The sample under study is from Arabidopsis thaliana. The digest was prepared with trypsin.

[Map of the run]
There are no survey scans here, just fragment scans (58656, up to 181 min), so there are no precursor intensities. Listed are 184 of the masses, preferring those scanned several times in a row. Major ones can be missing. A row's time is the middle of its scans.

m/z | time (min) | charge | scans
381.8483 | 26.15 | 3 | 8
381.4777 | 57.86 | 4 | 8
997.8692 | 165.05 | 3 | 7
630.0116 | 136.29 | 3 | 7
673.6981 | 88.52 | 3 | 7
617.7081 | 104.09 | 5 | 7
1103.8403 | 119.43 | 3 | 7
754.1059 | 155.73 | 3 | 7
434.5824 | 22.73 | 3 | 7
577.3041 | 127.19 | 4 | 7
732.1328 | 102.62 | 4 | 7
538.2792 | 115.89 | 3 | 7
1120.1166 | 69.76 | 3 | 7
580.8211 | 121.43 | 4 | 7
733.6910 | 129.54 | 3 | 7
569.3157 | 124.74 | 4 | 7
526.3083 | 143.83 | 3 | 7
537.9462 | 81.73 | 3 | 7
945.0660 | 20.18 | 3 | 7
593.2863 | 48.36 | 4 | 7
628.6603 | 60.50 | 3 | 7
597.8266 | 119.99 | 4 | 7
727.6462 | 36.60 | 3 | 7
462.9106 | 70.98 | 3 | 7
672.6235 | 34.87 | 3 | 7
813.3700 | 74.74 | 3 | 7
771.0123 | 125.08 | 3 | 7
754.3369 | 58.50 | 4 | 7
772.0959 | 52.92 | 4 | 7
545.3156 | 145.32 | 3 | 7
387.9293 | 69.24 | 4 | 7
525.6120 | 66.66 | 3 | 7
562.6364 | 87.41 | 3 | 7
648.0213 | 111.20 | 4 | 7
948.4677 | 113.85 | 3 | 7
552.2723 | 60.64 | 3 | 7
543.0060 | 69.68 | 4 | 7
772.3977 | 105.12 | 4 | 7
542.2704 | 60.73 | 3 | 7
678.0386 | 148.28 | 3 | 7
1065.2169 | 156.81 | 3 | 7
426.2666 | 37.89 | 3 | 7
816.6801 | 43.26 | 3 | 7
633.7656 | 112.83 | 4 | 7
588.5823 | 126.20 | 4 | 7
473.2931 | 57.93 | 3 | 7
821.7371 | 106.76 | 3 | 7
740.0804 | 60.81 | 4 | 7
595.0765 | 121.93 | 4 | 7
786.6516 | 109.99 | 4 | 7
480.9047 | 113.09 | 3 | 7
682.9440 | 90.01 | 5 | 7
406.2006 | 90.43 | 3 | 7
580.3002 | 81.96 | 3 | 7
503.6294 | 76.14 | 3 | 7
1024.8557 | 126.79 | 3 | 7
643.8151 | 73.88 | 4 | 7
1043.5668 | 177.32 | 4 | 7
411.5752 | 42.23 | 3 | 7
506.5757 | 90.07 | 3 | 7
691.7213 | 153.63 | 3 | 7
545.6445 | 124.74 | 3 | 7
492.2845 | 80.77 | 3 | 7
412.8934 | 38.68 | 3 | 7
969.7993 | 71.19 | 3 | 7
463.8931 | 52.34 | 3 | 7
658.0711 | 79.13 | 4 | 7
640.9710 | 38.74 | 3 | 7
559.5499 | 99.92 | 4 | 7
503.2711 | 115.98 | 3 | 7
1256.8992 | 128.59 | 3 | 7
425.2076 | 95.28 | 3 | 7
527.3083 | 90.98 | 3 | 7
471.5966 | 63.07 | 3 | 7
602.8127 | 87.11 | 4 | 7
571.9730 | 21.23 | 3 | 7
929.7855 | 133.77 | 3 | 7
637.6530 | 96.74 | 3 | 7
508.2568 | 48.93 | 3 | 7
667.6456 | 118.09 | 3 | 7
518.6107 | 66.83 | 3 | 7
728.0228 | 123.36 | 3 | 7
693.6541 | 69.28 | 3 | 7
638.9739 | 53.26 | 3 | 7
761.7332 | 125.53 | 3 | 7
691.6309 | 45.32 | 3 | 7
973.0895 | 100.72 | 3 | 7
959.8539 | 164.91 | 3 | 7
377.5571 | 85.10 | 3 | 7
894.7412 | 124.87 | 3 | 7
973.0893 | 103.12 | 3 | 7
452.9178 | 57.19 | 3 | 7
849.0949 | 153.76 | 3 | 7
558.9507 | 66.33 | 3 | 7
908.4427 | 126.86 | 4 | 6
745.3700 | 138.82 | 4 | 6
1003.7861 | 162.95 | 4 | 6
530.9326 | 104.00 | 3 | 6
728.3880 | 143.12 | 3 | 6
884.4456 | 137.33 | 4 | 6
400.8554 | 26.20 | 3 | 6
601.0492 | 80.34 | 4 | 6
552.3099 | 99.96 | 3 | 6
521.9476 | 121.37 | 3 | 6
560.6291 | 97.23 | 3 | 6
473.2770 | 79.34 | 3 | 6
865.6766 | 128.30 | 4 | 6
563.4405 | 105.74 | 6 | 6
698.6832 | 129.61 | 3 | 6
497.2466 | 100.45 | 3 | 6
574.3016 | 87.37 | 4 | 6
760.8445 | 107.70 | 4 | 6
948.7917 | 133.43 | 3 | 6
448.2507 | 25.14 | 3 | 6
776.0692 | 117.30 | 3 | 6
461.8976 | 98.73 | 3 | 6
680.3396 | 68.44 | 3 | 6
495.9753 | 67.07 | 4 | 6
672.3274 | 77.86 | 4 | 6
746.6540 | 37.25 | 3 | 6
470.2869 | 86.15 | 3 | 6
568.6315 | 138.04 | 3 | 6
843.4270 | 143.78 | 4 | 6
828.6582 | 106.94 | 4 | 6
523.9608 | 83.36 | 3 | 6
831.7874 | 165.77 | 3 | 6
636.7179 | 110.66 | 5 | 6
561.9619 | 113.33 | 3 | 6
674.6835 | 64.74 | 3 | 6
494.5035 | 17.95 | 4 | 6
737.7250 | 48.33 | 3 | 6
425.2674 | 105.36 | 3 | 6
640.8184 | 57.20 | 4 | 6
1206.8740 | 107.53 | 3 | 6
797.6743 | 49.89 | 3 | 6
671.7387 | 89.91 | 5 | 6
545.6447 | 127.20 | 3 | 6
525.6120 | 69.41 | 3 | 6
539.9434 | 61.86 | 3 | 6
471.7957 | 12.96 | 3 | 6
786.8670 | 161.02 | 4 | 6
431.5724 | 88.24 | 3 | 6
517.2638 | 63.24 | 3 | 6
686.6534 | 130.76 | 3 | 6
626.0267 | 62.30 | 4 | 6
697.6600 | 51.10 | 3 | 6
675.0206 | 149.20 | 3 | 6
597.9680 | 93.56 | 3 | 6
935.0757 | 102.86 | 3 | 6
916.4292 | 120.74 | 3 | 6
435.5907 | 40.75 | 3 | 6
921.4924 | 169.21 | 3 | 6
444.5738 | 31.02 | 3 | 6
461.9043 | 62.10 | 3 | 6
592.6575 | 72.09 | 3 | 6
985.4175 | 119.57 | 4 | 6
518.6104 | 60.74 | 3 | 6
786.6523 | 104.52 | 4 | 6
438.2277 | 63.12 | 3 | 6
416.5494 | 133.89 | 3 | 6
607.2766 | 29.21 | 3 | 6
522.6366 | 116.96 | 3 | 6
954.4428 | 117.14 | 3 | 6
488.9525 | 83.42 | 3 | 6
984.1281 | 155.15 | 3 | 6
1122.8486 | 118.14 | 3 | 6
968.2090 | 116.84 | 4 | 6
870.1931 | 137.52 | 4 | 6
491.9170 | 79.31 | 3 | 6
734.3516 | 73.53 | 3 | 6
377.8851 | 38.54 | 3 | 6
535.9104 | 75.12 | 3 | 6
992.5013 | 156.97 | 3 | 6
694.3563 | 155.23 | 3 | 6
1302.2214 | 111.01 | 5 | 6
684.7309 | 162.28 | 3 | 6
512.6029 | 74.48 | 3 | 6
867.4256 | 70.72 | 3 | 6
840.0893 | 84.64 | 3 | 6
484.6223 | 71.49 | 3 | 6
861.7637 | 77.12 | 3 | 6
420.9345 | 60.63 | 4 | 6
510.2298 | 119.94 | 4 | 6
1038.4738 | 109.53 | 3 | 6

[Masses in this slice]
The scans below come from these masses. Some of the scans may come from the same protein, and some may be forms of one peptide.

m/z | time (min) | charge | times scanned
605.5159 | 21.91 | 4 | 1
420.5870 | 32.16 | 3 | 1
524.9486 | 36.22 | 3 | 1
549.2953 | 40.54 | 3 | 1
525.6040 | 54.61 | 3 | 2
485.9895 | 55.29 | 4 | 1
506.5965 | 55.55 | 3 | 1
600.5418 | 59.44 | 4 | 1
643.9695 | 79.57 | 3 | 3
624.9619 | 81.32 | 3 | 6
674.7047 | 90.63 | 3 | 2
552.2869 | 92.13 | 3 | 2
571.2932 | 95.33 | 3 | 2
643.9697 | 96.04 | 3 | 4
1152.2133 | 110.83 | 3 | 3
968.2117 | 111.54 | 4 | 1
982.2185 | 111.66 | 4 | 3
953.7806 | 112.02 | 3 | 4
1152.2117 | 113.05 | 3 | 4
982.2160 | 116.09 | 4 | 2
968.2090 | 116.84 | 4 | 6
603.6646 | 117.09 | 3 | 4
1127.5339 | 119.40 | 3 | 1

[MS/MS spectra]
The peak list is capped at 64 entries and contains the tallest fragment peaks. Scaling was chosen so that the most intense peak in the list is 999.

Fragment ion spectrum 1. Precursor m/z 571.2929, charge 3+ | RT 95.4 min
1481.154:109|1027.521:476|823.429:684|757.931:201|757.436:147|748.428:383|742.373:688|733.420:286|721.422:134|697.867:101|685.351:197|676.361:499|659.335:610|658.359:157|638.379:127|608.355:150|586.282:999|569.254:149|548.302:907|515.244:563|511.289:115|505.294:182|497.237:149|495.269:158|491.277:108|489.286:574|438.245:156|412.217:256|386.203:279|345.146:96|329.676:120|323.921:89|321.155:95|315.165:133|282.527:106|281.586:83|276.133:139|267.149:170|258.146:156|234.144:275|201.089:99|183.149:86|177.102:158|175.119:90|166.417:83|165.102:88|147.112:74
Best hit: (+57.02)-ISGAEAVGFFQGSGLSK (confidence 70%); or none of these (confidence 30%)
Ions assigned:
- y1, 147.112
- int. AE, 201.089
- y2, 234.144
- b2, 258.146
- int. FQ, 276.133
- b3, 315.165
- y7-H2O²⁺, 329.676
- b4, 386.203
- y8²⁺, 412.217
- y5, 491.277
- b5-H2O, 497.237
- b5, 515.244
- y6, 548.302
- b6, 586.282
- y7-NH3, 659.335
- y7, 676.361
- b7, 685.351
- b8, 742.373
- y8, 823.429
- y10, 1027.521

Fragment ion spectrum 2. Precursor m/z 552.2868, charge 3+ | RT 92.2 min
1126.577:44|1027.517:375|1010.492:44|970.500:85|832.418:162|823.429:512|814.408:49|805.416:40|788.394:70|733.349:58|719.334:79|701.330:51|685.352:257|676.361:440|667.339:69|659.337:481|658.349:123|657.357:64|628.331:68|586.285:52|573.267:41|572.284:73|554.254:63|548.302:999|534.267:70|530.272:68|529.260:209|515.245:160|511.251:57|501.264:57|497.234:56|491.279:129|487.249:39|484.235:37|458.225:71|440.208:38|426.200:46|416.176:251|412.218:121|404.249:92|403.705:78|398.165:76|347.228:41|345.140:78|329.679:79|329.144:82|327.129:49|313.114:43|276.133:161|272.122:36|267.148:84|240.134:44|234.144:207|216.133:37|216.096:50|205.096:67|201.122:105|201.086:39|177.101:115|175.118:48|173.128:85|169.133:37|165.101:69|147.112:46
Best hit: ISGAEAVGFFQGSGLSK (confidence 99%)
Ions assigned:
- y1, 147.112
- a2, 173.128
- int. GF-CO, 177.101
- int. AE, 201.086
- b2, 201.122
- int. GF, 205.096
- int. SGA, 216.096
- y2-H2O, 216.133
- y2, 234.144
- b3-H2O, 240.134
- int. AEA, 272.122
- int. FQ, 276.133
- int. GAEA, 329.144
- y7-H2O²⁺, 329.679
- int. SGAE, 345.140
- y3, 347.228
- y8-NH3²⁺, 403.705
- y4, 404.249
- y8²⁺, 412.218
- b5-H2O, 440.208
- b5, 458.225
- y5, 491.279
- a6, 501.264
- b6-H2O, 511.251
- b6, 529.260
- y6, 548.302
- b7, 628.331
- a8, 657.357
- y7-H2O, 658.349
- y7-NH3, 659.337
- b8-H2O, 667.339
- y7, 676.361
- b8, 685.352
- y8-H2O, 805.416
- b9-H2O, 814.408
- y8, 823.429
- b9, 832.418
- y9, 970.500
- y10-NH3, 1010.492
- y10, 1027.517
- y11, 1126.577

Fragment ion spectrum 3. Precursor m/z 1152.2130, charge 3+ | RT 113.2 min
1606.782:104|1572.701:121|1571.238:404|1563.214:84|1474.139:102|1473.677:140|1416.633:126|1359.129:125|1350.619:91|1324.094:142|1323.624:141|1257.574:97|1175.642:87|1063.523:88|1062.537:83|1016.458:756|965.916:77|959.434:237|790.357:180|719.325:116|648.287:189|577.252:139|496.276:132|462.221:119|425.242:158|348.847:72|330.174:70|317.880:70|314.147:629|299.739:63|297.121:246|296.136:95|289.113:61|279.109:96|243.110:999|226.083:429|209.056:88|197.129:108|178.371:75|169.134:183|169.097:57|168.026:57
Best hit: NQAPVLDAPFANHLGNGYSASSNLPEAAADE(+57.02)EK (confidence 20%); or NQAPVLDAPFANHLGNGYSASSNLPEAAADEE(+57.02)K (confidence 20%); or none of these (confidence 60%)
Localization is not certain.
Ions assigned under the best match:
- int. AP, 169.097
- int. PV-CO, 169.134
- int. PV, 197.129
- b2-NH3, 226.083
- b2, 243.110
- b3-H2O, 296.136
- b3-NH3, 297.121
- b3, 314.147
- int. PVLD, 425.242
- y3, 462.221
- int. PVLDA, 496.276
- y4, 577.252
- y5, 648.287
- y6, 719.325
- y7, 790.357
- y9, 1016.458
- y25²⁺, 1323.624
- y26-NH3²⁺, 1350.619
- y26²⁺, 1359.129
- y27²⁺, 1416.633
- y30²⁺, 1571.238
- y31²⁺, 1606.782

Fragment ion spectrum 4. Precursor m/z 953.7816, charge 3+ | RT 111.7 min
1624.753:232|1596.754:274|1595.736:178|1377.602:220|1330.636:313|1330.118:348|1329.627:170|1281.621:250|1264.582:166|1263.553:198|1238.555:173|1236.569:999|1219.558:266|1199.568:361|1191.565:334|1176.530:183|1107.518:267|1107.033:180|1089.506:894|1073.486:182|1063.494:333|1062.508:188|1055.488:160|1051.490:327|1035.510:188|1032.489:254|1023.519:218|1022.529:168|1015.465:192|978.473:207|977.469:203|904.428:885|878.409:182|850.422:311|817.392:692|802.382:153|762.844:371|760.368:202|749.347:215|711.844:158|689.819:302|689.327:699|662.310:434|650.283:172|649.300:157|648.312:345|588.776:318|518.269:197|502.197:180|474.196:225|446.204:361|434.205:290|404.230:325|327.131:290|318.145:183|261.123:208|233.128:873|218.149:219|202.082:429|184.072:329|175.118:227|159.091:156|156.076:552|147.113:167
Best hit: (+57.02)-SGPYGQTFRPDNFVFGQSGAGNNWAK (confidence 70%); or none of these (confidence 30%)
Ions assigned:
- y1, 147.113
- immonium W, 159.091
- b2-H2O, 184.072
- b2, 202.082
- y2, 218.149
- int. PY-CO, 233.128
- int. PY, 261.123
- int. GPY, 318.145
- int. PDN, 327.131
- y3, 404.230
- int. GQTF, 434.205
- int. PYGQ, 446.204
- int. PDNF, 474.196
- y4, 518.269
- y6, 689.327
- y7, 760.368
- b13²⁺, 762.844
- y8, 817.392
- y9, 904.428
- b17²⁺, 978.473
- y10-NH3, 1015.465
- y10, 1032.489
- b9, 1051.490
- y11, 1089.506
- y20²⁺, 1107.033
- y22²⁺, 1199.568
- y12-NH3, 1219.558
- y12, 1236.569
- b11, 1263.553
- y24²⁺, 1329.627
- y24²⁺ isotope, 1330.118
- b12, 1377.602
- y15, 1596.754

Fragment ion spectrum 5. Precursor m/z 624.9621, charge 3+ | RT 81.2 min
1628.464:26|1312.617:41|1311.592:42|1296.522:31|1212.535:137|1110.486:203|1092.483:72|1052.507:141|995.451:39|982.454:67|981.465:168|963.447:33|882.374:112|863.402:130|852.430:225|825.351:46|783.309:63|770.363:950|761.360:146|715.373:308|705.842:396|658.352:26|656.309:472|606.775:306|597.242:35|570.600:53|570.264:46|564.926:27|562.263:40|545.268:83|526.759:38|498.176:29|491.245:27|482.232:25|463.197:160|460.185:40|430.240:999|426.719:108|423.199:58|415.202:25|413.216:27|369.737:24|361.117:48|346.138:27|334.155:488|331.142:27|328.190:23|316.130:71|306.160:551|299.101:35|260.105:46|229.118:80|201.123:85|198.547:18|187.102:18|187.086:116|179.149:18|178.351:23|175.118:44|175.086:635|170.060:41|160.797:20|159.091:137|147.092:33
Best hit: FWEVVC(+57.02)AEHGIDPTGR (confidence 99%)
Ions assigned:
- immonium W, 159.091
- y1, 175.118
- int. EV-CO, 201.123
- int. EV, 229.118
- int. VC(+57.02), 260.105
- a2, 306.160
- int. WE, 316.130
- int. VC(+57.02)A, 331.142
- b2, 334.155
- int. C(+57.02)AE, 361.117
- y4-NH3, 413.216
- int. HGID, 423.199
- y8²⁺, 426.719
- y4, 430.240
- int. VC(+57.02)AE, 460.185
- b3, 463.197
- y9-H2O²⁺, 482.232
- y9²⁺, 491.245
- int. C(+57.02)AEH, 498.176
- y10²⁺, 526.759
- y5, 545.268
- b4, 562.263
- y11²⁺, 606.775
- y12²⁺, 656.309
- y6, 658.352
- y13²⁺, 705.842
- y7, 715.373
- y14-H2O²⁺, 761.360
- y14²⁺, 770.363
- y8, 852.430
- y15²⁺, 863.402
- y9, 981.465
- y10, 1052.507
- y11, 1212.535

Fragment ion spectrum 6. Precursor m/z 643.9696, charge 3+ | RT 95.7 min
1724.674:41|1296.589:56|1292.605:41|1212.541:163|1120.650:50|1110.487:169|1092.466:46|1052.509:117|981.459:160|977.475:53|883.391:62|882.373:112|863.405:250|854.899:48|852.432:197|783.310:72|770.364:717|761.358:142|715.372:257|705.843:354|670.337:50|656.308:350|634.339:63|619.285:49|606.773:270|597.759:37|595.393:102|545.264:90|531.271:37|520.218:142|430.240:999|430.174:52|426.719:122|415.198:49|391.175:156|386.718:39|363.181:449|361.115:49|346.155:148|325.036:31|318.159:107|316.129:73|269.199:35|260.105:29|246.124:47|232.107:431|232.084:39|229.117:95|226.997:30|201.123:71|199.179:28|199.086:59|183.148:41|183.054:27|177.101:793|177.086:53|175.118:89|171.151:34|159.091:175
Against scan 5, the neutral mass is about 57.02 Da heavier. Recurring here: that scan's y8²⁺, y10, y11, y11²⁺, y12²⁺, y13²⁺, y14²⁺ and y15²⁺. Shifted by that mass: that scan's b2 to 391.175, b3 to 520.218, b4 to 619.285.
Best hit: (+57.02)-FWEVVC(+57.02)AEHGIDPTGR (confidence 80%); or none of these (confidence 20%)
Ions assigned:
- immonium W, 159.091
- y1, 175.118
- a1, 177.101
- int. EV-CO, 201.123
- int. EV, 229.117
- int. VC(+57.02), 260.105
- int. WE, 316.129
- int. C(+57.02)AE, 361.115
- a2, 363.181
- b2, 391.175
- int. WEV, 415.198
- y8²⁺, 426.719
- y4, 430.240
- b3, 520.218
- y5, 545.264
- y11²⁺, 606.773
- b4, 619.285
- y12²⁺, 656.308
- y13²⁺, 705.843
- y7, 715.372
- y14-H2O²⁺, 761.358
- y14²⁺, 770.364
- y8, 852.432
- y15²⁺, 863.405
- y10, 1052.509
- y11, 1212.541

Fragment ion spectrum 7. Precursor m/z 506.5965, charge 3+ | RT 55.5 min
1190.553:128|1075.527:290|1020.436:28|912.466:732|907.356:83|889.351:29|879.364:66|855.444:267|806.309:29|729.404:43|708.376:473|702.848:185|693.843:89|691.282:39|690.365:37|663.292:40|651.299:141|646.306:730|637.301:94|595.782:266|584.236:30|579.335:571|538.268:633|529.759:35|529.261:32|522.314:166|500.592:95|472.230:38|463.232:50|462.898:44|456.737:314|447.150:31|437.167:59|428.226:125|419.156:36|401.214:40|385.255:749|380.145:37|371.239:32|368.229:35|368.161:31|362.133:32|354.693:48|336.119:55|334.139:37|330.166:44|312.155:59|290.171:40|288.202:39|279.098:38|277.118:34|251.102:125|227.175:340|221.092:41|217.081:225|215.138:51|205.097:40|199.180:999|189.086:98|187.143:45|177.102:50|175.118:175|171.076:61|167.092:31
Best hit: ILTDYGFEGHPLR (confidence 99%)
Ions assigned:
- y1, 175.118
- int. GF-CO, 177.102
- int. LT-CO, 187.143
- int. TD-CO, 189.086
- a2, 199.180
- int. GF, 205.097
- int. LT, 215.138
- int. TD, 217.081
- int. YG, 221.092
- b2, 227.175
- int. DY-CO, 251.102
- int. FE, 277.118
- int. DY, 279.098
- y2, 288.202
- y5²⁺, 290.171
- int. LTD-H2O, 312.155
- int. LTD, 330.166
- int. GFE, 334.139
- int. DYG, 336.119
- y6²⁺, 354.693
- int. TDY-H2O, 362.133
- int. YGF, 368.161
- y3-NH3, 368.229
- int. TDY, 380.145
- y3, 385.255
- y7²⁺, 428.226
- int. TDYG, 437.167
- y8²⁺, 456.737
- p-H2O³⁺, 500.592
- y4, 522.314
- y9-H2O²⁺, 529.261
- y9-NH3²⁺, 529.759
- y9²⁺, 538.268
- y5, 579.335
- y10²⁺, 595.782
- y11-H2O²⁺, 637.301
- y11²⁺, 646.306
- y6-H2O, 690.365
- y12-H2O²⁺, 693.843
- y12²⁺, 702.848
- y6, 708.376
- y7, 855.444
- y8, 912.466
- y9, 1075.527
- y10, 1190.553

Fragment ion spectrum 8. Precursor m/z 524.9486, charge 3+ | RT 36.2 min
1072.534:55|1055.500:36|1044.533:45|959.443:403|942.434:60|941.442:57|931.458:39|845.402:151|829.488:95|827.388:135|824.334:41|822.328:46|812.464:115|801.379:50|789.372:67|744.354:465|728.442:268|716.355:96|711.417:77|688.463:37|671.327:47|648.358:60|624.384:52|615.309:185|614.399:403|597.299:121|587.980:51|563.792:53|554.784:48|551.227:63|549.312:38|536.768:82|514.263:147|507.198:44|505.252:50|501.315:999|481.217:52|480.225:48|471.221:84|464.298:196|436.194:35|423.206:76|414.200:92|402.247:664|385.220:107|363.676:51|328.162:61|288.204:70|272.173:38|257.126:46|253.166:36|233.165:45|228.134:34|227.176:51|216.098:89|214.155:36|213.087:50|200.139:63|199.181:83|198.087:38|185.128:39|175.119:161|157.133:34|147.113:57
Best hit: IRDETETNLVNLR (confidence 99%)
Ions assigned:
- y1, 175.119
- int. TN-H2O, 198.087
- int. NL-CO, 200.139
- int. TN, 216.098
- int. NL, 228.134
- b2-NH3, 253.166
- y2, 288.204
- b6-H2O²⁺, 363.676
- b3, 385.220
- y3, 402.247
- b7-H2O²⁺, 414.200
- b7²⁺, 423.206
- b8-H2O²⁺, 471.221
- b8²⁺, 480.225
- y4, 501.315
- b4, 514.263
- b9²⁺, 536.768
- b5-H2O, 597.299
- y5, 614.399
- b5, 615.309
- y6-NH3, 711.417
- a6, 716.355
- y6, 728.442
- b6, 744.354
- y7-NH3, 812.464
- b7-H2O, 827.388
- y7, 829.488
- b7, 845.402
- b8-H2O, 941.442
- b8, 959.443
- a9, 1044.533
- b9-NH3, 1055.500
- b9, 1072.534

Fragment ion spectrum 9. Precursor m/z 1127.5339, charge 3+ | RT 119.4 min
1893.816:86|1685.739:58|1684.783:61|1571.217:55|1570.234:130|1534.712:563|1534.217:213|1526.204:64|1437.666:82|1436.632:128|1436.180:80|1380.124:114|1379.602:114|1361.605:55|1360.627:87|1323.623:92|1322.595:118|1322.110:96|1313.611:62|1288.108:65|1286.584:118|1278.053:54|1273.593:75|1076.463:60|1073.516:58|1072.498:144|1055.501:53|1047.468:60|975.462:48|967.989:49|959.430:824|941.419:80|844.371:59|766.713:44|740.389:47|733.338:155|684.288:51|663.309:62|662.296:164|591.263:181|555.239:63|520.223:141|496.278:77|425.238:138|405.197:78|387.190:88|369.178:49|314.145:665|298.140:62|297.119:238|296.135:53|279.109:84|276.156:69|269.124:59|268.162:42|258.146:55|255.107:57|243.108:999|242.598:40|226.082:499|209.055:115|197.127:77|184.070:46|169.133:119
Best hit: NQAPVLDAPFAN(-17.03)HLGNGYSASSNLPEAAADEEK (confidence 20%); or NQAPVLDAPFANHLGN(-17.03)GYSASSNLPEAAADEEK (confidence 20%); or none of these (confidence 60%)
Localization is not certain.
Ions assigned under the best match:
- int. PV-CO, 169.133
- int. PV, 197.127
- b2-NH3, 226.082
- b2, 243.108
- y2-H2O, 258.146
- y2, 276.156
- y5²⁺, 296.135
- b3-NH3, 297.119
- int. PEA, 298.140
- b3, 314.145
- int. PEAA, 369.178
- y3-H2O, 387.190
- y3, 405.197
- int. PVLD, 425.238
- int. PVLDA, 496.278
- y4, 520.223
- int. PEAAAD, 555.239
- y5, 591.263
- y6, 662.296
- y7, 733.338
- y8-H2O, 844.371
- y9-H2O, 941.419
- y9, 959.430
- b19²⁺, 975.462
- y10-NH3, 1055.501
- y12, 1273.593
- y25-NH3²⁺, 1278.053
- y25²⁺, 1286.584
- y26-NH3²⁺, 1313.611
- y26²⁺, 1322.110
- y13, 1360.627
- y27²⁺, 1379.602
- y28²⁺, 1436.180
- y30²⁺, 1534.217
- y30²⁺ isotope, 1534.712

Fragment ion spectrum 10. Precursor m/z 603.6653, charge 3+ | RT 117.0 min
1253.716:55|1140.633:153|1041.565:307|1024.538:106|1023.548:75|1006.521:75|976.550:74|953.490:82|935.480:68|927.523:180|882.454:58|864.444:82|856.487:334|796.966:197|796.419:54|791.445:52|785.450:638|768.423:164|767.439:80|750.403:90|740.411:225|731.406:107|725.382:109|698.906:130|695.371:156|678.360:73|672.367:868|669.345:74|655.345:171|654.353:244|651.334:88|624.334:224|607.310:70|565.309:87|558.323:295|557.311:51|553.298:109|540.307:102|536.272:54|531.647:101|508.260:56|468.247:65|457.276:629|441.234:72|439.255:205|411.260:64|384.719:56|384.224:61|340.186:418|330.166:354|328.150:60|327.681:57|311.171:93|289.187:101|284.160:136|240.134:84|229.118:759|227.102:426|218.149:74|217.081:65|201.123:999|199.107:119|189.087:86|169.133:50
Best hit: DLTPEIVNAALNTPAAAK (confidence 99%)
Ions assigned:
- int. TP, 199.107
- a2, 201.123
- y2, 218.149
- int. PE, 227.102
- b2, 229.118
- int. PAA, 240.134
- y3, 289.187
- int. PAAA, 311.171
- y7-H2O²⁺, 327.681
- int. TPE, 328.150
- b3, 330.166
- int. PEI, 340.186
- y8-H2O²⁺, 384.224
- y8-NH3²⁺, 384.719
- int. PEIV, 439.255
- int. LTPE, 441.234
- y5, 457.276
- int. PEIVN, 553.298
- y6, 558.323
- int. PEIVNA, 624.334
- b6-H2O, 651.334
- y7-H2O, 654.353
- y7-NH3, 655.345
- b6, 669.345
- y7, 672.367
- y15-H2O²⁺, 731.406
- y15²⁺, 740.411
- b7-H2O, 750.403
- y8-H2O, 767.439
- y8, 785.450
- y9, 856.487
- b8-H2O, 864.444
- b8, 882.454
- y10, 927.523
- b9-H2O, 935.480
- b9, 953.490
- b10-H2O, 1006.521
- y11-H2O, 1023.548
- b10, 1024.538
- y11, 1041.565
- y12, 1140.633
- y13, 1253.716

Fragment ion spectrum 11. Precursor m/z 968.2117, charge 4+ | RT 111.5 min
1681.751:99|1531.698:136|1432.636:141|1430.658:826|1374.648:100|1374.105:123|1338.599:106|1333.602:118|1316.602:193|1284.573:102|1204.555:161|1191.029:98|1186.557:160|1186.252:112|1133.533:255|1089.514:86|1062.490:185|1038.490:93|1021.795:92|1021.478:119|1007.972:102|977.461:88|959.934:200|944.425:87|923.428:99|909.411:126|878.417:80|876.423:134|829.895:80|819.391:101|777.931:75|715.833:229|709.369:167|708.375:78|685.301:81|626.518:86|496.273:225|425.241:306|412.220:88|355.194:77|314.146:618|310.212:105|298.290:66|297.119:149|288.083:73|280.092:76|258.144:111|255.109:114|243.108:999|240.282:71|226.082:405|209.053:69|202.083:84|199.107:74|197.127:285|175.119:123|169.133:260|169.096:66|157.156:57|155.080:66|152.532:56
Best hit: NQAPVLDAPFANHLGNGYSASSNLPEAAADEEKVDEK via the M+1 peak (confidence 50%); or NQAPVLDAPFANHLGN(+0.98)GYSASSNLPEAAADEEKVDEK (confidence 20%); or NQAPVLDAPFANHLGNGYSASSN(+0.98)LPEAAADEEKVDEK (confidence 5%); or NQAPVLDAPFAN(+0.98)HLGNGYSASSNLPEAAADEEKVDEK (confidence 5%); or none of these (confidence 20%)
Ions assigned under the best match:
- int. AP, 169.096
- int. PV-CO, 169.133
- int. PV, 197.127
- int. SN, 202.083
- b2-NH3, 226.082
- b2, 243.108
- y2-H2O, 258.144
- b3-NH3, 297.119
- int. PVL, 310.212
- b3, 314.146
- int. SNLP, 412.220
- int. PVLDA, 496.273
- y13²⁺, 715.833
- y7, 876.423
- y9, 1062.490
- y10, 1133.533
- y11-H2O, 1186.557
- y23²⁺, 1191.029
- y11, 1204.555
- y12-NH3, 1316.602
- y12, 1333.602
- y13, 1430.658
- b33-NH3²⁺, 1681.751

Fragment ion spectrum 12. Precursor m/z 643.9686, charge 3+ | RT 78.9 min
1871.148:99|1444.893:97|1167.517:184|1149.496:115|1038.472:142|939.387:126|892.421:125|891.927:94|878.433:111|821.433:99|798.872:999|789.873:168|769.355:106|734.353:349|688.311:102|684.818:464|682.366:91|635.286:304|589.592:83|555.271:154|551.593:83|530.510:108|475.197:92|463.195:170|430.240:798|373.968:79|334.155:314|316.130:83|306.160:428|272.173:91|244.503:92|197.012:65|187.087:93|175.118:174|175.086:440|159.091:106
Compared with scan 5, this peptide measures about 57.02 Da heavier. Shared peaks include scan 5's b2, b3, y1 and y4. Moved by the same mass, divided by the ion's charge: scan 5's y10²⁺ to 555.271, y11²⁺ to 635.286, y12²⁺ to 684.818, y13²⁺ to 734.353, y14²⁺ to 798.872.
Best hit: FWEVVC(+57.02)AEH(+57.02)GIDPTGR (confidence 55%); or FWEVVC(+57.02)AE(+57.02)HGIDPTGR (confidence 10%); or FWEVVC(+57.02)AEHGID(+57.02)PTGR (confidence 5%); or none of these (confidence 30%)
Localization is not certain.
Ions assigned under the best match:
- immonium W, 159.091
- y1, 175.118
- a2, 306.160
- int. WE, 316.130
- b2, 334.155
- y4, 430.240
- b3, 463.195
- y10²⁺, 555.271
- y11²⁺, 635.286
- y12²⁺, 684.818
- y13²⁺, 734.353
- y14-H2O²⁺, 789.873
- y14²⁺, 798.872
- y15²⁺, 891.927
- y8-NH3, 892.421

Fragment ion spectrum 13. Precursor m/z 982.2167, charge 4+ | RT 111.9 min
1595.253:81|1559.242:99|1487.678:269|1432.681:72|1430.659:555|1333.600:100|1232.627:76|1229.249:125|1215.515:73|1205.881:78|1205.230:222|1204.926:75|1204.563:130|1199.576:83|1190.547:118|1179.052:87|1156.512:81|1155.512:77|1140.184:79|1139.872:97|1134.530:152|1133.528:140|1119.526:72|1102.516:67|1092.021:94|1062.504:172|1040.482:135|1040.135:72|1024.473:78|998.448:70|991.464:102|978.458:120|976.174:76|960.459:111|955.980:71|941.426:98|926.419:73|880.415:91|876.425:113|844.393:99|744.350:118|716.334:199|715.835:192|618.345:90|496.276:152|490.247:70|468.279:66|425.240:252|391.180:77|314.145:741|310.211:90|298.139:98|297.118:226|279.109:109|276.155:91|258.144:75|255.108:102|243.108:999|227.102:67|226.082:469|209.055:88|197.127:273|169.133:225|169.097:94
Best hit: NQAPVLDAPFANH(+57.02)LGNGYSASSNLPEAAADEEKVDEK (confidence 25%); or none of these (confidence 75%)
Ions assigned:
- int. AP, 169.097
- int. PV-CO, 169.133
- int. PV, 197.127
- b2-NH3, 226.082
- int. PE, 227.102
- b2, 243.108
- y2-H2O, 258.144
- y2, 276.155
- b3-NH3, 297.118
- int. PEA, 298.139
- int. PVL, 310.211
- b3, 314.145
- y3, 391.180
- int. PVLD, 425.240
- y4, 490.247
- int. PVLDA, 496.276
- y5, 618.345
- y13²⁺, 715.835
- y13²⁺ isotope, 716.334
- y7, 876.425
- b18-NH3²⁺, 960.459
- y8, 991.464
- y9, 1062.504
- y10, 1133.528
- y10 isotope, 1134.530
- y11, 1204.563
- y12, 1333.600
- y13, 1430.659
- b13, 1432.681
- y29²⁺, 1559.242

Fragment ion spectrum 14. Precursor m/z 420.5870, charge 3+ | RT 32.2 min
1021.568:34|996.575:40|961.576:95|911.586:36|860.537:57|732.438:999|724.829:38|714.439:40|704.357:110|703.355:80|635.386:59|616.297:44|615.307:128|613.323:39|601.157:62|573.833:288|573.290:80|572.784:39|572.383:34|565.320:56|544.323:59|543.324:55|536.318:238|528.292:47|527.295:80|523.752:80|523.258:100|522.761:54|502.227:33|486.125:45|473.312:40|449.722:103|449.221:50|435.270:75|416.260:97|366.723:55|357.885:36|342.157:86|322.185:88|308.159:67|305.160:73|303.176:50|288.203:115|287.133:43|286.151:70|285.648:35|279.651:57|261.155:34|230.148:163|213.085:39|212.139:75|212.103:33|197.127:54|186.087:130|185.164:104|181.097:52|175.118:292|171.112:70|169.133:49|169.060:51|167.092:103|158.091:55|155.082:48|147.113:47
Best hit: IGQTKPVTIFR (confidence 99%)
Ions assigned:
- y1-NH3, 158.091
- int. PV-CO, 169.133
- b2, 171.112
- y1, 175.118
- int. GQ, 186.087
- int. PV, 197.127
- int. TK-H2O, 212.139
- int. TK, 230.148
- int. GQT, 287.133
- y2-NH3, 305.160
- y2, 322.185
- y6²⁺, 366.723
- y3, 435.270
- y4, 536.318
- b10²⁺, 543.324
- y10-NH3²⁺, 565.320
- y10²⁺, 573.833
- y5, 635.386
- y6, 732.438
- y7, 860.537
- y8, 961.576

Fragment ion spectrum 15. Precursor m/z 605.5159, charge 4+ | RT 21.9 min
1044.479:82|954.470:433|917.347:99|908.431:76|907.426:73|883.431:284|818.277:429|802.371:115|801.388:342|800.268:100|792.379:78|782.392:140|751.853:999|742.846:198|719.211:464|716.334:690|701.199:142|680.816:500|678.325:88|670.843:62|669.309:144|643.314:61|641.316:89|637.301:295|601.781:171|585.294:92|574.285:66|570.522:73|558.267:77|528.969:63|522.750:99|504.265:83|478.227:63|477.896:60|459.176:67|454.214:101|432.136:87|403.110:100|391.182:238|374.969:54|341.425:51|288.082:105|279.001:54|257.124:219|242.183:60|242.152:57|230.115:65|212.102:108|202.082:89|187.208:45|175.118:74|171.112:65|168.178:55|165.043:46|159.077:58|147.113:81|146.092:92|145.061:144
Best hit: SGGDDDGDVVAASASAHHEHIKDE (confidence 99%)
Ions assigned:
- b2, 145.061
- int. AS, 159.077
- int. VA, 171.112
- b3, 202.082
- int. AAS-H2O, 212.102
- int. AAS, 230.115
- int. VAA, 242.152
- int. GDD, 288.082
- y3, 391.182
- int. GDDD, 403.110
- b5, 432.136
- y7²⁺, 454.214
- y13³⁺, 477.896
- y13³⁺ isotope, 478.227
- y4, 504.265
- y8²⁺, 522.750
- y9²⁺, 558.267
- y10²⁺, 601.781
- y11²⁺, 637.301
- y12²⁺, 680.816
- b8-H2O, 701.199
- y13²⁺, 716.334
- b8, 719.211
- y14-H2O²⁺, 742.846
- y14²⁺, 751.853
- y15-H2O²⁺, 792.379
- b9-H2O, 800.268
- y15²⁺, 801.388
- b9, 818.277
- y7, 907.426
- y17²⁺, 908.431
- b10, 917.347
- y8, 1044.479

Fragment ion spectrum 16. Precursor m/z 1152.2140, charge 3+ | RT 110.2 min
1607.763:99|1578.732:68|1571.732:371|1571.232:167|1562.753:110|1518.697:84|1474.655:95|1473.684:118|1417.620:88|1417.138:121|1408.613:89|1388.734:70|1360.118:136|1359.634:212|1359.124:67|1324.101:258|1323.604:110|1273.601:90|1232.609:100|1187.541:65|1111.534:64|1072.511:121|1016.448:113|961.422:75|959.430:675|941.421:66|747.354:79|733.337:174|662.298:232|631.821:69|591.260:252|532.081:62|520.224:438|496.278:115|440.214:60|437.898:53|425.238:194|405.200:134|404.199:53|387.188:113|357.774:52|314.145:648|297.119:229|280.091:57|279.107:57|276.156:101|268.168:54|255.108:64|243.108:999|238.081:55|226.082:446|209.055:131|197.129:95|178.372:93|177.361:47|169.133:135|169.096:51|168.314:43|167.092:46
Best hit: NQAPVLDAPFANH(+57.02)LGNGYSASSNLPEAAADEEK (confidence 30%); or none of these (confidence 70%)
Ions assigned:
- int. AP, 169.096
- int. PV-CO, 169.133
- int. PV, 197.129
- b2-NH3, 226.082
- b2, 243.108
- int. APV, 268.168
- y2, 276.156
- b3-NH3, 297.119
- b3, 314.145
- y3-H2O, 387.188
- y3, 405.200
- int. PVLD, 425.238
- int. PEAAA, 440.214
- int. PVLDA, 496.278
- y4, 520.224
- y5, 591.260
- y6, 662.298
- y7, 733.337
- y9-H2O, 941.421
- y9, 959.430
- y10, 1072.511
- y25²⁺, 1323.604
- y25²⁺ isotope, 1324.101
- y26²⁺, 1359.124
- y26²⁺ isotope, 1359.634
- y15, 1518.697
- y30²⁺, 1571.232
- y30²⁺ isotope, 1571.732

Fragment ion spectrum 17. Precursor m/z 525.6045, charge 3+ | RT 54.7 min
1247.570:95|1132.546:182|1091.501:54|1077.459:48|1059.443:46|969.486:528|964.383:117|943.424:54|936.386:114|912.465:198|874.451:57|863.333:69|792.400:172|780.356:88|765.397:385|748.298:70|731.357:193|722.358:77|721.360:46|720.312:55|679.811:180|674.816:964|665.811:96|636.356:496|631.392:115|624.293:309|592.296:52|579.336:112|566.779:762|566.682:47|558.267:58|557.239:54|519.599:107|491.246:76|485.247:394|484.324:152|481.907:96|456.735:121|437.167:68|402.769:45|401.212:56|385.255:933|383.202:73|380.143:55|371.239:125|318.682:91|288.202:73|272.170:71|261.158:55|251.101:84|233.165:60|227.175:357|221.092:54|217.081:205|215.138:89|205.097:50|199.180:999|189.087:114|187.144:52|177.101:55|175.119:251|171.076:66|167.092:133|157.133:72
Compared with scan 7, this peptide measures about 57.02 Da heavier. Shared peaks include scan 7's b2, y1, y2 and y3. Moved by the same mass, divided by the ion's charge: scan 7's y4 to 579.336, y5 to 636.356, y5²⁺ to 318.682, y6 to 765.397, y6²⁺ to 383.202.
Best hit: ILTDYGFEGH(+57.02)PLR (confidence 90%)
Ions assigned:
- y1, 175.119
- int. GF-CO, 177.101
- int. LT-CO, 187.144
- int. TD-CO, 189.087
- a2, 199.180
- int. GF, 205.097
- int. LT, 215.138
- int. TD, 217.081
- int. YG, 221.092
- b2, 227.175
- y2, 288.202
- y5²⁺, 318.682
- int. TDY, 380.143
- y6²⁺, 383.202
- y3, 385.255
- int. TDYG, 437.167
- y7²⁺, 456.735
- y8²⁺, 485.247
- p-H2O³⁺, 519.599
- y9-NH3²⁺, 558.267
- y9²⁺, 566.779
- y4, 579.336
- y10²⁺, 624.293
- y5, 636.356
- y11-H2O²⁺, 665.811
- y11²⁺, 674.816
- y12-H2O²⁺, 722.358
- y12²⁺, 731.357
- y6, 765.397
- y7, 912.465
- y8, 969.486
- y9, 1132.546
- y10, 1247.570

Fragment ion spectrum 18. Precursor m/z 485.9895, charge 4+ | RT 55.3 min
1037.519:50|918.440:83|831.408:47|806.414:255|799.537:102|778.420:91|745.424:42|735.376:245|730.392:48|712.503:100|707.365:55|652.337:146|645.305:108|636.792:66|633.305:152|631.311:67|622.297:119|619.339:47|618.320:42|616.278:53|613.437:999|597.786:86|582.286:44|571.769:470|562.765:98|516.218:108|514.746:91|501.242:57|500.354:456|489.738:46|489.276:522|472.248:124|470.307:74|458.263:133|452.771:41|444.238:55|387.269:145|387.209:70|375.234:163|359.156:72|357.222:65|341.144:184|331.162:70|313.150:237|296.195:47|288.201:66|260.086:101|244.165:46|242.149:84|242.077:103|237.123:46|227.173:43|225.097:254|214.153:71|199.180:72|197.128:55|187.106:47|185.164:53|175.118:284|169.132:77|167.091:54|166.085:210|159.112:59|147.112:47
Best hit: SHSGFLDRQNFYNSLR (confidence 99%)
Ions assigned:
- y1, 175.118
- b2, 225.097
- y2, 288.201
- y3-H2O, 357.222
- y3, 375.234
- y4-NH3, 472.248
- y4, 489.276
- b9²⁺, 514.746
- b5, 516.218
- b10-H2O²⁺, 562.765
- b10²⁺, 571.769
- b11-NH3²⁺, 636.792
- b11²⁺, 645.305
- y5, 652.337
- y15-H2O²⁺, 918.440

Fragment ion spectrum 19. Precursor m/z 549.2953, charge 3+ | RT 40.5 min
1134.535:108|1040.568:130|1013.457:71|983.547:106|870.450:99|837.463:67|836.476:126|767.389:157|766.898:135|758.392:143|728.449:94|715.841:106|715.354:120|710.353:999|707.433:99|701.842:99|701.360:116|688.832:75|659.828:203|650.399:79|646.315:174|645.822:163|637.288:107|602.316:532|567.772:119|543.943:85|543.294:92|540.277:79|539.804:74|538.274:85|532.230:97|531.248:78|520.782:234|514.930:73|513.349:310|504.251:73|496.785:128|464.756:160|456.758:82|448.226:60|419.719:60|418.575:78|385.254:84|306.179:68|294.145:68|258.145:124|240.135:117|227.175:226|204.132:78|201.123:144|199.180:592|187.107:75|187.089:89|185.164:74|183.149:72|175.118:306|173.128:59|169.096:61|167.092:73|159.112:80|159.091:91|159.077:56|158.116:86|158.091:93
Relative to scan 17, the neutral mass is about 71.07 Da heavier. The peaks in common include scan 17's b2. Moved by the same mass: scan 17's y4 to 650.399 (y5 here), y5 to 707.433 (y6 here), y6 to 836.476 (y7 here), y7 to 983.547 (y8 here), y8 to 1040.568 (y9 here).
Best hit: ILTDYGFEGHPLRK (confidence 99%)
Ions assigned:
- a2, 199.180
- b2, 227.175
- y4, 513.349
- y9²⁺, 520.782
- p-H2O³⁺, 543.294
- y10²⁺, 602.316
- y5, 650.399
- y11²⁺, 659.828
- y12-H2O²⁺, 701.360
- y12-NH3²⁺, 701.842
- y6, 707.433
- y12²⁺, 710.353
- y13-NH3²⁺, 758.392
- y13²⁺, 766.898
- y7, 836.476
- y8, 983.547
- y9, 1040.568

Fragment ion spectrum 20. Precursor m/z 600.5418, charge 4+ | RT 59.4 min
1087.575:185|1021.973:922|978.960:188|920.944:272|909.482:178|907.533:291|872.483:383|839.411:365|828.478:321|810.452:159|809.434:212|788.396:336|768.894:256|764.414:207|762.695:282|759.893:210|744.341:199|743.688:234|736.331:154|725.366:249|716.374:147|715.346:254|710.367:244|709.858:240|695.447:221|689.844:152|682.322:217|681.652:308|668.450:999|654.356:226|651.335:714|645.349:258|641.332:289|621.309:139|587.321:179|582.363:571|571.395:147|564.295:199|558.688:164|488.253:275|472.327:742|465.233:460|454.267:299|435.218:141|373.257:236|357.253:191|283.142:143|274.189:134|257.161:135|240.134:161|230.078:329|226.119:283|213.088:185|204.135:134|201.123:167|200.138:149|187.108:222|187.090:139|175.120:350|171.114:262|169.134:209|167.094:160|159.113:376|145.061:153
Best hit: LGSVSDYC(+57.02)VHH(+57.02)C(+57.02)VC(+57.02)PVVVVR (confidence 80%); or LGSVSDYC(+57.02)VH(+57.02)HC(+57.02)VC(+57.02)PVVVVR (confidence 10%)
Localization is not certain.
Ions assigned under the best match:
- b2, 171.114
- y1, 175.120
- b3-H2O, 240.134
- y2-NH3, 257.161
- y2, 274.189
- y3, 373.257
- y4, 472.327
- y5, 571.395
- y10²⁺, 641.332
- y6, 668.450
- y16³⁺, 681.652
- y11²⁺, 709.858
- y18³⁺, 743.688
- y19³⁺, 762.695
- y7, 828.478
- y13²⁺, 839.411
- y14²⁺, 920.944
- y16²⁺, 1021.973
- y9, 1087.575

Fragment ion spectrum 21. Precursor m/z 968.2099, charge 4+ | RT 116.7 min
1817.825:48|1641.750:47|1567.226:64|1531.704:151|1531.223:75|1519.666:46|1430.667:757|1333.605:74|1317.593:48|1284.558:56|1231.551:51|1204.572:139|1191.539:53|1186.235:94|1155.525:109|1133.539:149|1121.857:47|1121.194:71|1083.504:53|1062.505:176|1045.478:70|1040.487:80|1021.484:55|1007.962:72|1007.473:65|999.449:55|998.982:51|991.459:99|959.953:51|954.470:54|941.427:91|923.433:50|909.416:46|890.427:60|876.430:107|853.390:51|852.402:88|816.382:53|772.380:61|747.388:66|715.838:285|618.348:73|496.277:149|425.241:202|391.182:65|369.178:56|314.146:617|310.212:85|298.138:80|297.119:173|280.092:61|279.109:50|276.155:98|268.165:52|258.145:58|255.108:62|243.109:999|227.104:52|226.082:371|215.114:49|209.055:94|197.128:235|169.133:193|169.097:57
Best hit: NQAPVLDAPFANHLGN(+0.98)GYSASSNLPEAAADEEKVDEK (confidence 70%); or NQAPVLDAPFANHLGNGYSASSN(+0.98)LPEAAADEEKVDEK (confidence 15%); or none of these (confidence 15%)
Localization is not certain.
Ions assigned under the best match:
- int. AP, 169.097
- int. PV-CO, 169.133
- int. PV, 197.128
- a2, 215.114
- b2-NH3, 226.082
- int. PE, 227.104
- b2, 243.109
- y2-H2O, 258.145
- int. APV, 268.165
- y2, 276.155
- b3-NH3, 297.119
- int. PEA, 298.138
- int. PVL, 310.212
- b3, 314.146
- int. PEAA, 369.178
- y3, 391.182
- int. PVLD, 425.241
- int. PVLDA, 496.277
- y5, 618.348
- y13²⁺, 715.838
- y6, 747.388
- y14²⁺, 772.380
- y7, 876.430
- y8, 991.459
- y9-NH3, 1045.478
- y9, 1062.505
- y10, 1133.539
- b23-NH3²⁺, 1155.525
- y34³⁺, 1186.235
- y23²⁺, 1191.539
- y11, 1204.572
- y12, 1333.605
- y13, 1430.667
- y29²⁺, 1531.223

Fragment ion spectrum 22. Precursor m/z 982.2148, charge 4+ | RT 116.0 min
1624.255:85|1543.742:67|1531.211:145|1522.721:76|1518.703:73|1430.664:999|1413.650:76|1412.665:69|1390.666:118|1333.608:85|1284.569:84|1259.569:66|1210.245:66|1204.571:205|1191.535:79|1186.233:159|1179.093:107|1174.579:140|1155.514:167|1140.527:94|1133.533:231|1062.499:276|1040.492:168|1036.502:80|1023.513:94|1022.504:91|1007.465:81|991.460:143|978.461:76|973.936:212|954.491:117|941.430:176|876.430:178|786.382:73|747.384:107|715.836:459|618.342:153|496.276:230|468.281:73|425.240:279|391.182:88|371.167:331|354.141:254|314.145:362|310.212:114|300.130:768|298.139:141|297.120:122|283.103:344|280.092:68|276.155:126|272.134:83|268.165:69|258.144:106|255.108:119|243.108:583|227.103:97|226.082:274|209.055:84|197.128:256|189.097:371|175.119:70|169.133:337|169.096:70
Best hit: NQAPVLDAPFANH(+57.02)LGNGYSASSNLPEAAADEEKVDEK (confidence 20%); or (+57.02)-NQAPVLDAPFANHLGNGYSASSNLPEAAADEEKVDEK (confidence 10%); or none of these (confidence 70%)
Localization is not certain.
Ions assigned under the best match:
- int. AP, 169.096
- int. PV-CO, 169.133
- int. PV, 197.128
- b2-NH3, 226.082
- int. PE, 227.103
- b2, 243.108
- y2-H2O, 258.144
- int. APV, 268.165
- y2, 276.155
- b3-NH3, 297.120
- int. PEA, 298.139
- int. PVL, 310.212
- b3, 314.145
- y3, 391.182
- int. PVLD, 425.240
- int. PVLDA, 496.276
- y5, 618.342
- y13²⁺, 715.836
- y6, 747.384
- y7, 876.430
- y8, 991.460
- y28³⁺, 1007.465
- b10-NH3, 1036.502
- y9, 1062.499
- y10, 1133.533
- y11, 1204.571
- y12, 1333.608
- y13-H2O, 1412.665
- y13-NH3, 1413.650
- y13, 1430.664
- y14, 1543.742

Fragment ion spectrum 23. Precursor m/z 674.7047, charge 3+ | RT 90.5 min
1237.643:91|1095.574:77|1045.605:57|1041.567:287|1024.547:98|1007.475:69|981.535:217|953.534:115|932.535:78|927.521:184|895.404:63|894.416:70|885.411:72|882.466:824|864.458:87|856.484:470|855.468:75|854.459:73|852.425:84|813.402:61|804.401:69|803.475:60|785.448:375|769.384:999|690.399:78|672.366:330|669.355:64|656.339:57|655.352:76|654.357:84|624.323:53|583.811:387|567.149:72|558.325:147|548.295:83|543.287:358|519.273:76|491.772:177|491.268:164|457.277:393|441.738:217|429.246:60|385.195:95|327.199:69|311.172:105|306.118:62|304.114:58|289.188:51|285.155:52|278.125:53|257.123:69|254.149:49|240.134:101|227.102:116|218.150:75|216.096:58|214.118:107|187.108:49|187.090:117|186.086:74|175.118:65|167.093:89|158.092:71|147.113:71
Best hit: (+57.02)-RDLTPEIVNAALNTPAAAK (confidence 40%); or RD(+57.02)LTPEIVNAALNTPAAAK (confidence 20%); or none of these (confidence 40%)
Localization is not certain.
Ions assigned under the best match:
- y1, 147.113
- int. NA-CO, 158.092
- int. NA, 186.086
- int. VN, 214.118
- int. NT, 216.096
- y2, 218.150
- int. PE, 227.102
- int. PAA, 240.134
- int. NAA, 257.123
- int. VNA, 285.155
- y3, 289.188
- int. PAAA, 311.172
- b6²⁺, 385.195
- b7²⁺, 441.738
- y5, 457.277
- b8²⁺, 491.268
- b8²⁺ isotope, 491.772
- b4, 543.287
- b9²⁺, 548.295
- y6, 558.325
- b10²⁺, 583.811
- y7-H2O, 654.357
- y7, 672.366
- b6, 769.384
- y8, 785.448
- y9, 856.484
- b7-H2O, 864.458
- b7, 882.466
- y10, 927.521
- a8, 953.534
- b8, 981.535
- y11-NH3, 1024.547
- y11, 1041.567
- b9, 1095.574
- b11, 1237.643

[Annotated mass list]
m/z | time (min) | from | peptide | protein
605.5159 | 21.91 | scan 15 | SGGDDDGDVVAASASAHHEHIKDE | PHOS32
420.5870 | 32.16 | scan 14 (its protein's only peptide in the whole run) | IGQTKPVTIFR | ETL1 (rests on one peptide)
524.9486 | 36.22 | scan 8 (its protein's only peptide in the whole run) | IRDETETNLVNLR | At1g80930/F23A5_23 (Q9SAG7) (rests on one peptide)
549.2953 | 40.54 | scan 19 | ILTDYGFEGHPLRK | NAD9
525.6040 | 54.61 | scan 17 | ILTDYGFEGH(+57.02)PLR | NAD9
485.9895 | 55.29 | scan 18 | SHSGFLDRQNFYNSLR | ATEH1
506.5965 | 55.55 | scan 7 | ILTDYGFEGHPLR | NAD9
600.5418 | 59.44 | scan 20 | LGSVSDYC(+57.02)VHH(+57.02)C(+57.02)VC(+57.02)PVVVVR (site uncertain) | PHOS32 (or a close relative)
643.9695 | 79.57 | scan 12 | FWEVVC(+57.02)AEH(+57.02)GIDPTGR (uncertain) | TUBB3, if the peptide is right
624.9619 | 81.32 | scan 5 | FWEVVC(+57.02)AEHGIDPTGR | TUBB3
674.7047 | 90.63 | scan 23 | (+57.02)-RDLTPEIVNAALNTPAAAK (only a guess) | ATEH1, if the peptide is right
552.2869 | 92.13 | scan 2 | ISGAEAVGFFQGSGLSK | ATEH1
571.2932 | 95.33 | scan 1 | (+57.02)-ISGAEAVGFFQGSGLSK (uncertain) | ATEH1, if the peptide is right
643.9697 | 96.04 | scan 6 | (+57.02)-FWEVVC(+57.02)AEHGIDPTGR (uncertain) | TUBB3, if the peptide is right
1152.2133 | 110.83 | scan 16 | NQAPVLDAPFANH(+57.02)LGNGYSASSNLPEAAADEEK (only a guess) | ATEH1, if the peptide is right
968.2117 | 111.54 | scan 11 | NQAPVLDAPFANHLGNGYSASSNLPEAAADEEKVDEK via the M+1 peak (modification uncertain) | ATEH1
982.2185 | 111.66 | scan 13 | NQAPVLDAPFANH(+57.02)LGNGYSASSNLPEAAADEEKVDEK (only a guess) | ATEH1, if the peptide is right
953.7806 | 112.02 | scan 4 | (+57.02)-SGPYGQTFRPDNFVFGQSGAGNNWAK (uncertain) | TUBB3, if the peptide is right
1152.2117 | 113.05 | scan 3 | NQAPVLDAPFANHLGNGYSASSNLPEAAADE(+57.02)EK (only a guess) | ATEH1, if the peptide is right
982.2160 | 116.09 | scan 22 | NQAPVLDAPFANH(+57.02)LGNGYSASSNLPEAAADEEKVDEK (only a guess) | ATEH1, if the peptide is right
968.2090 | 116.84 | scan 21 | NQAPVLDAPFANHLGN(+0.98)GYSASSNLPEAAADEEKVDEK (site uncertain) | ATEH1
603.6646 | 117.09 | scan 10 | DLTPEIVNAALNTPAAAK | ATEH1
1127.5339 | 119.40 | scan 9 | NQAPVLDAPFAN(-17.03)HLGNGYSASSNLPEAAADEEK (only a guess) | ATEH1, if the peptide is right

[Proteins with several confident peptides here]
- Scans 2, 10, 11, 18 and 21: 4 peptides of Calcium-binding EF hand family protein (ATEH1, Q9LM78). These scans cover residues 26-42, 55-70, 80-97 and 508-544 of its 1019 residues. Scans 1, 3, 9, 13, 16, 22 and 23 may belong here too.
- Scans 7, 17 and 19: 2 peptides of NADH dehydrogenase [ubiquinone] iron-sulfur protein 3 (NAD9, Q95748). These scans cover residues 132-145 of its 190 residues.
- Scans 15 and 20: 2 peptides of Universal stress protein PHOS32 (PHOS32, Q8VYN9). These scans cover residues 184-203 and 219-242 of its 242 residues. 1 of the peptides could also come from a close relative.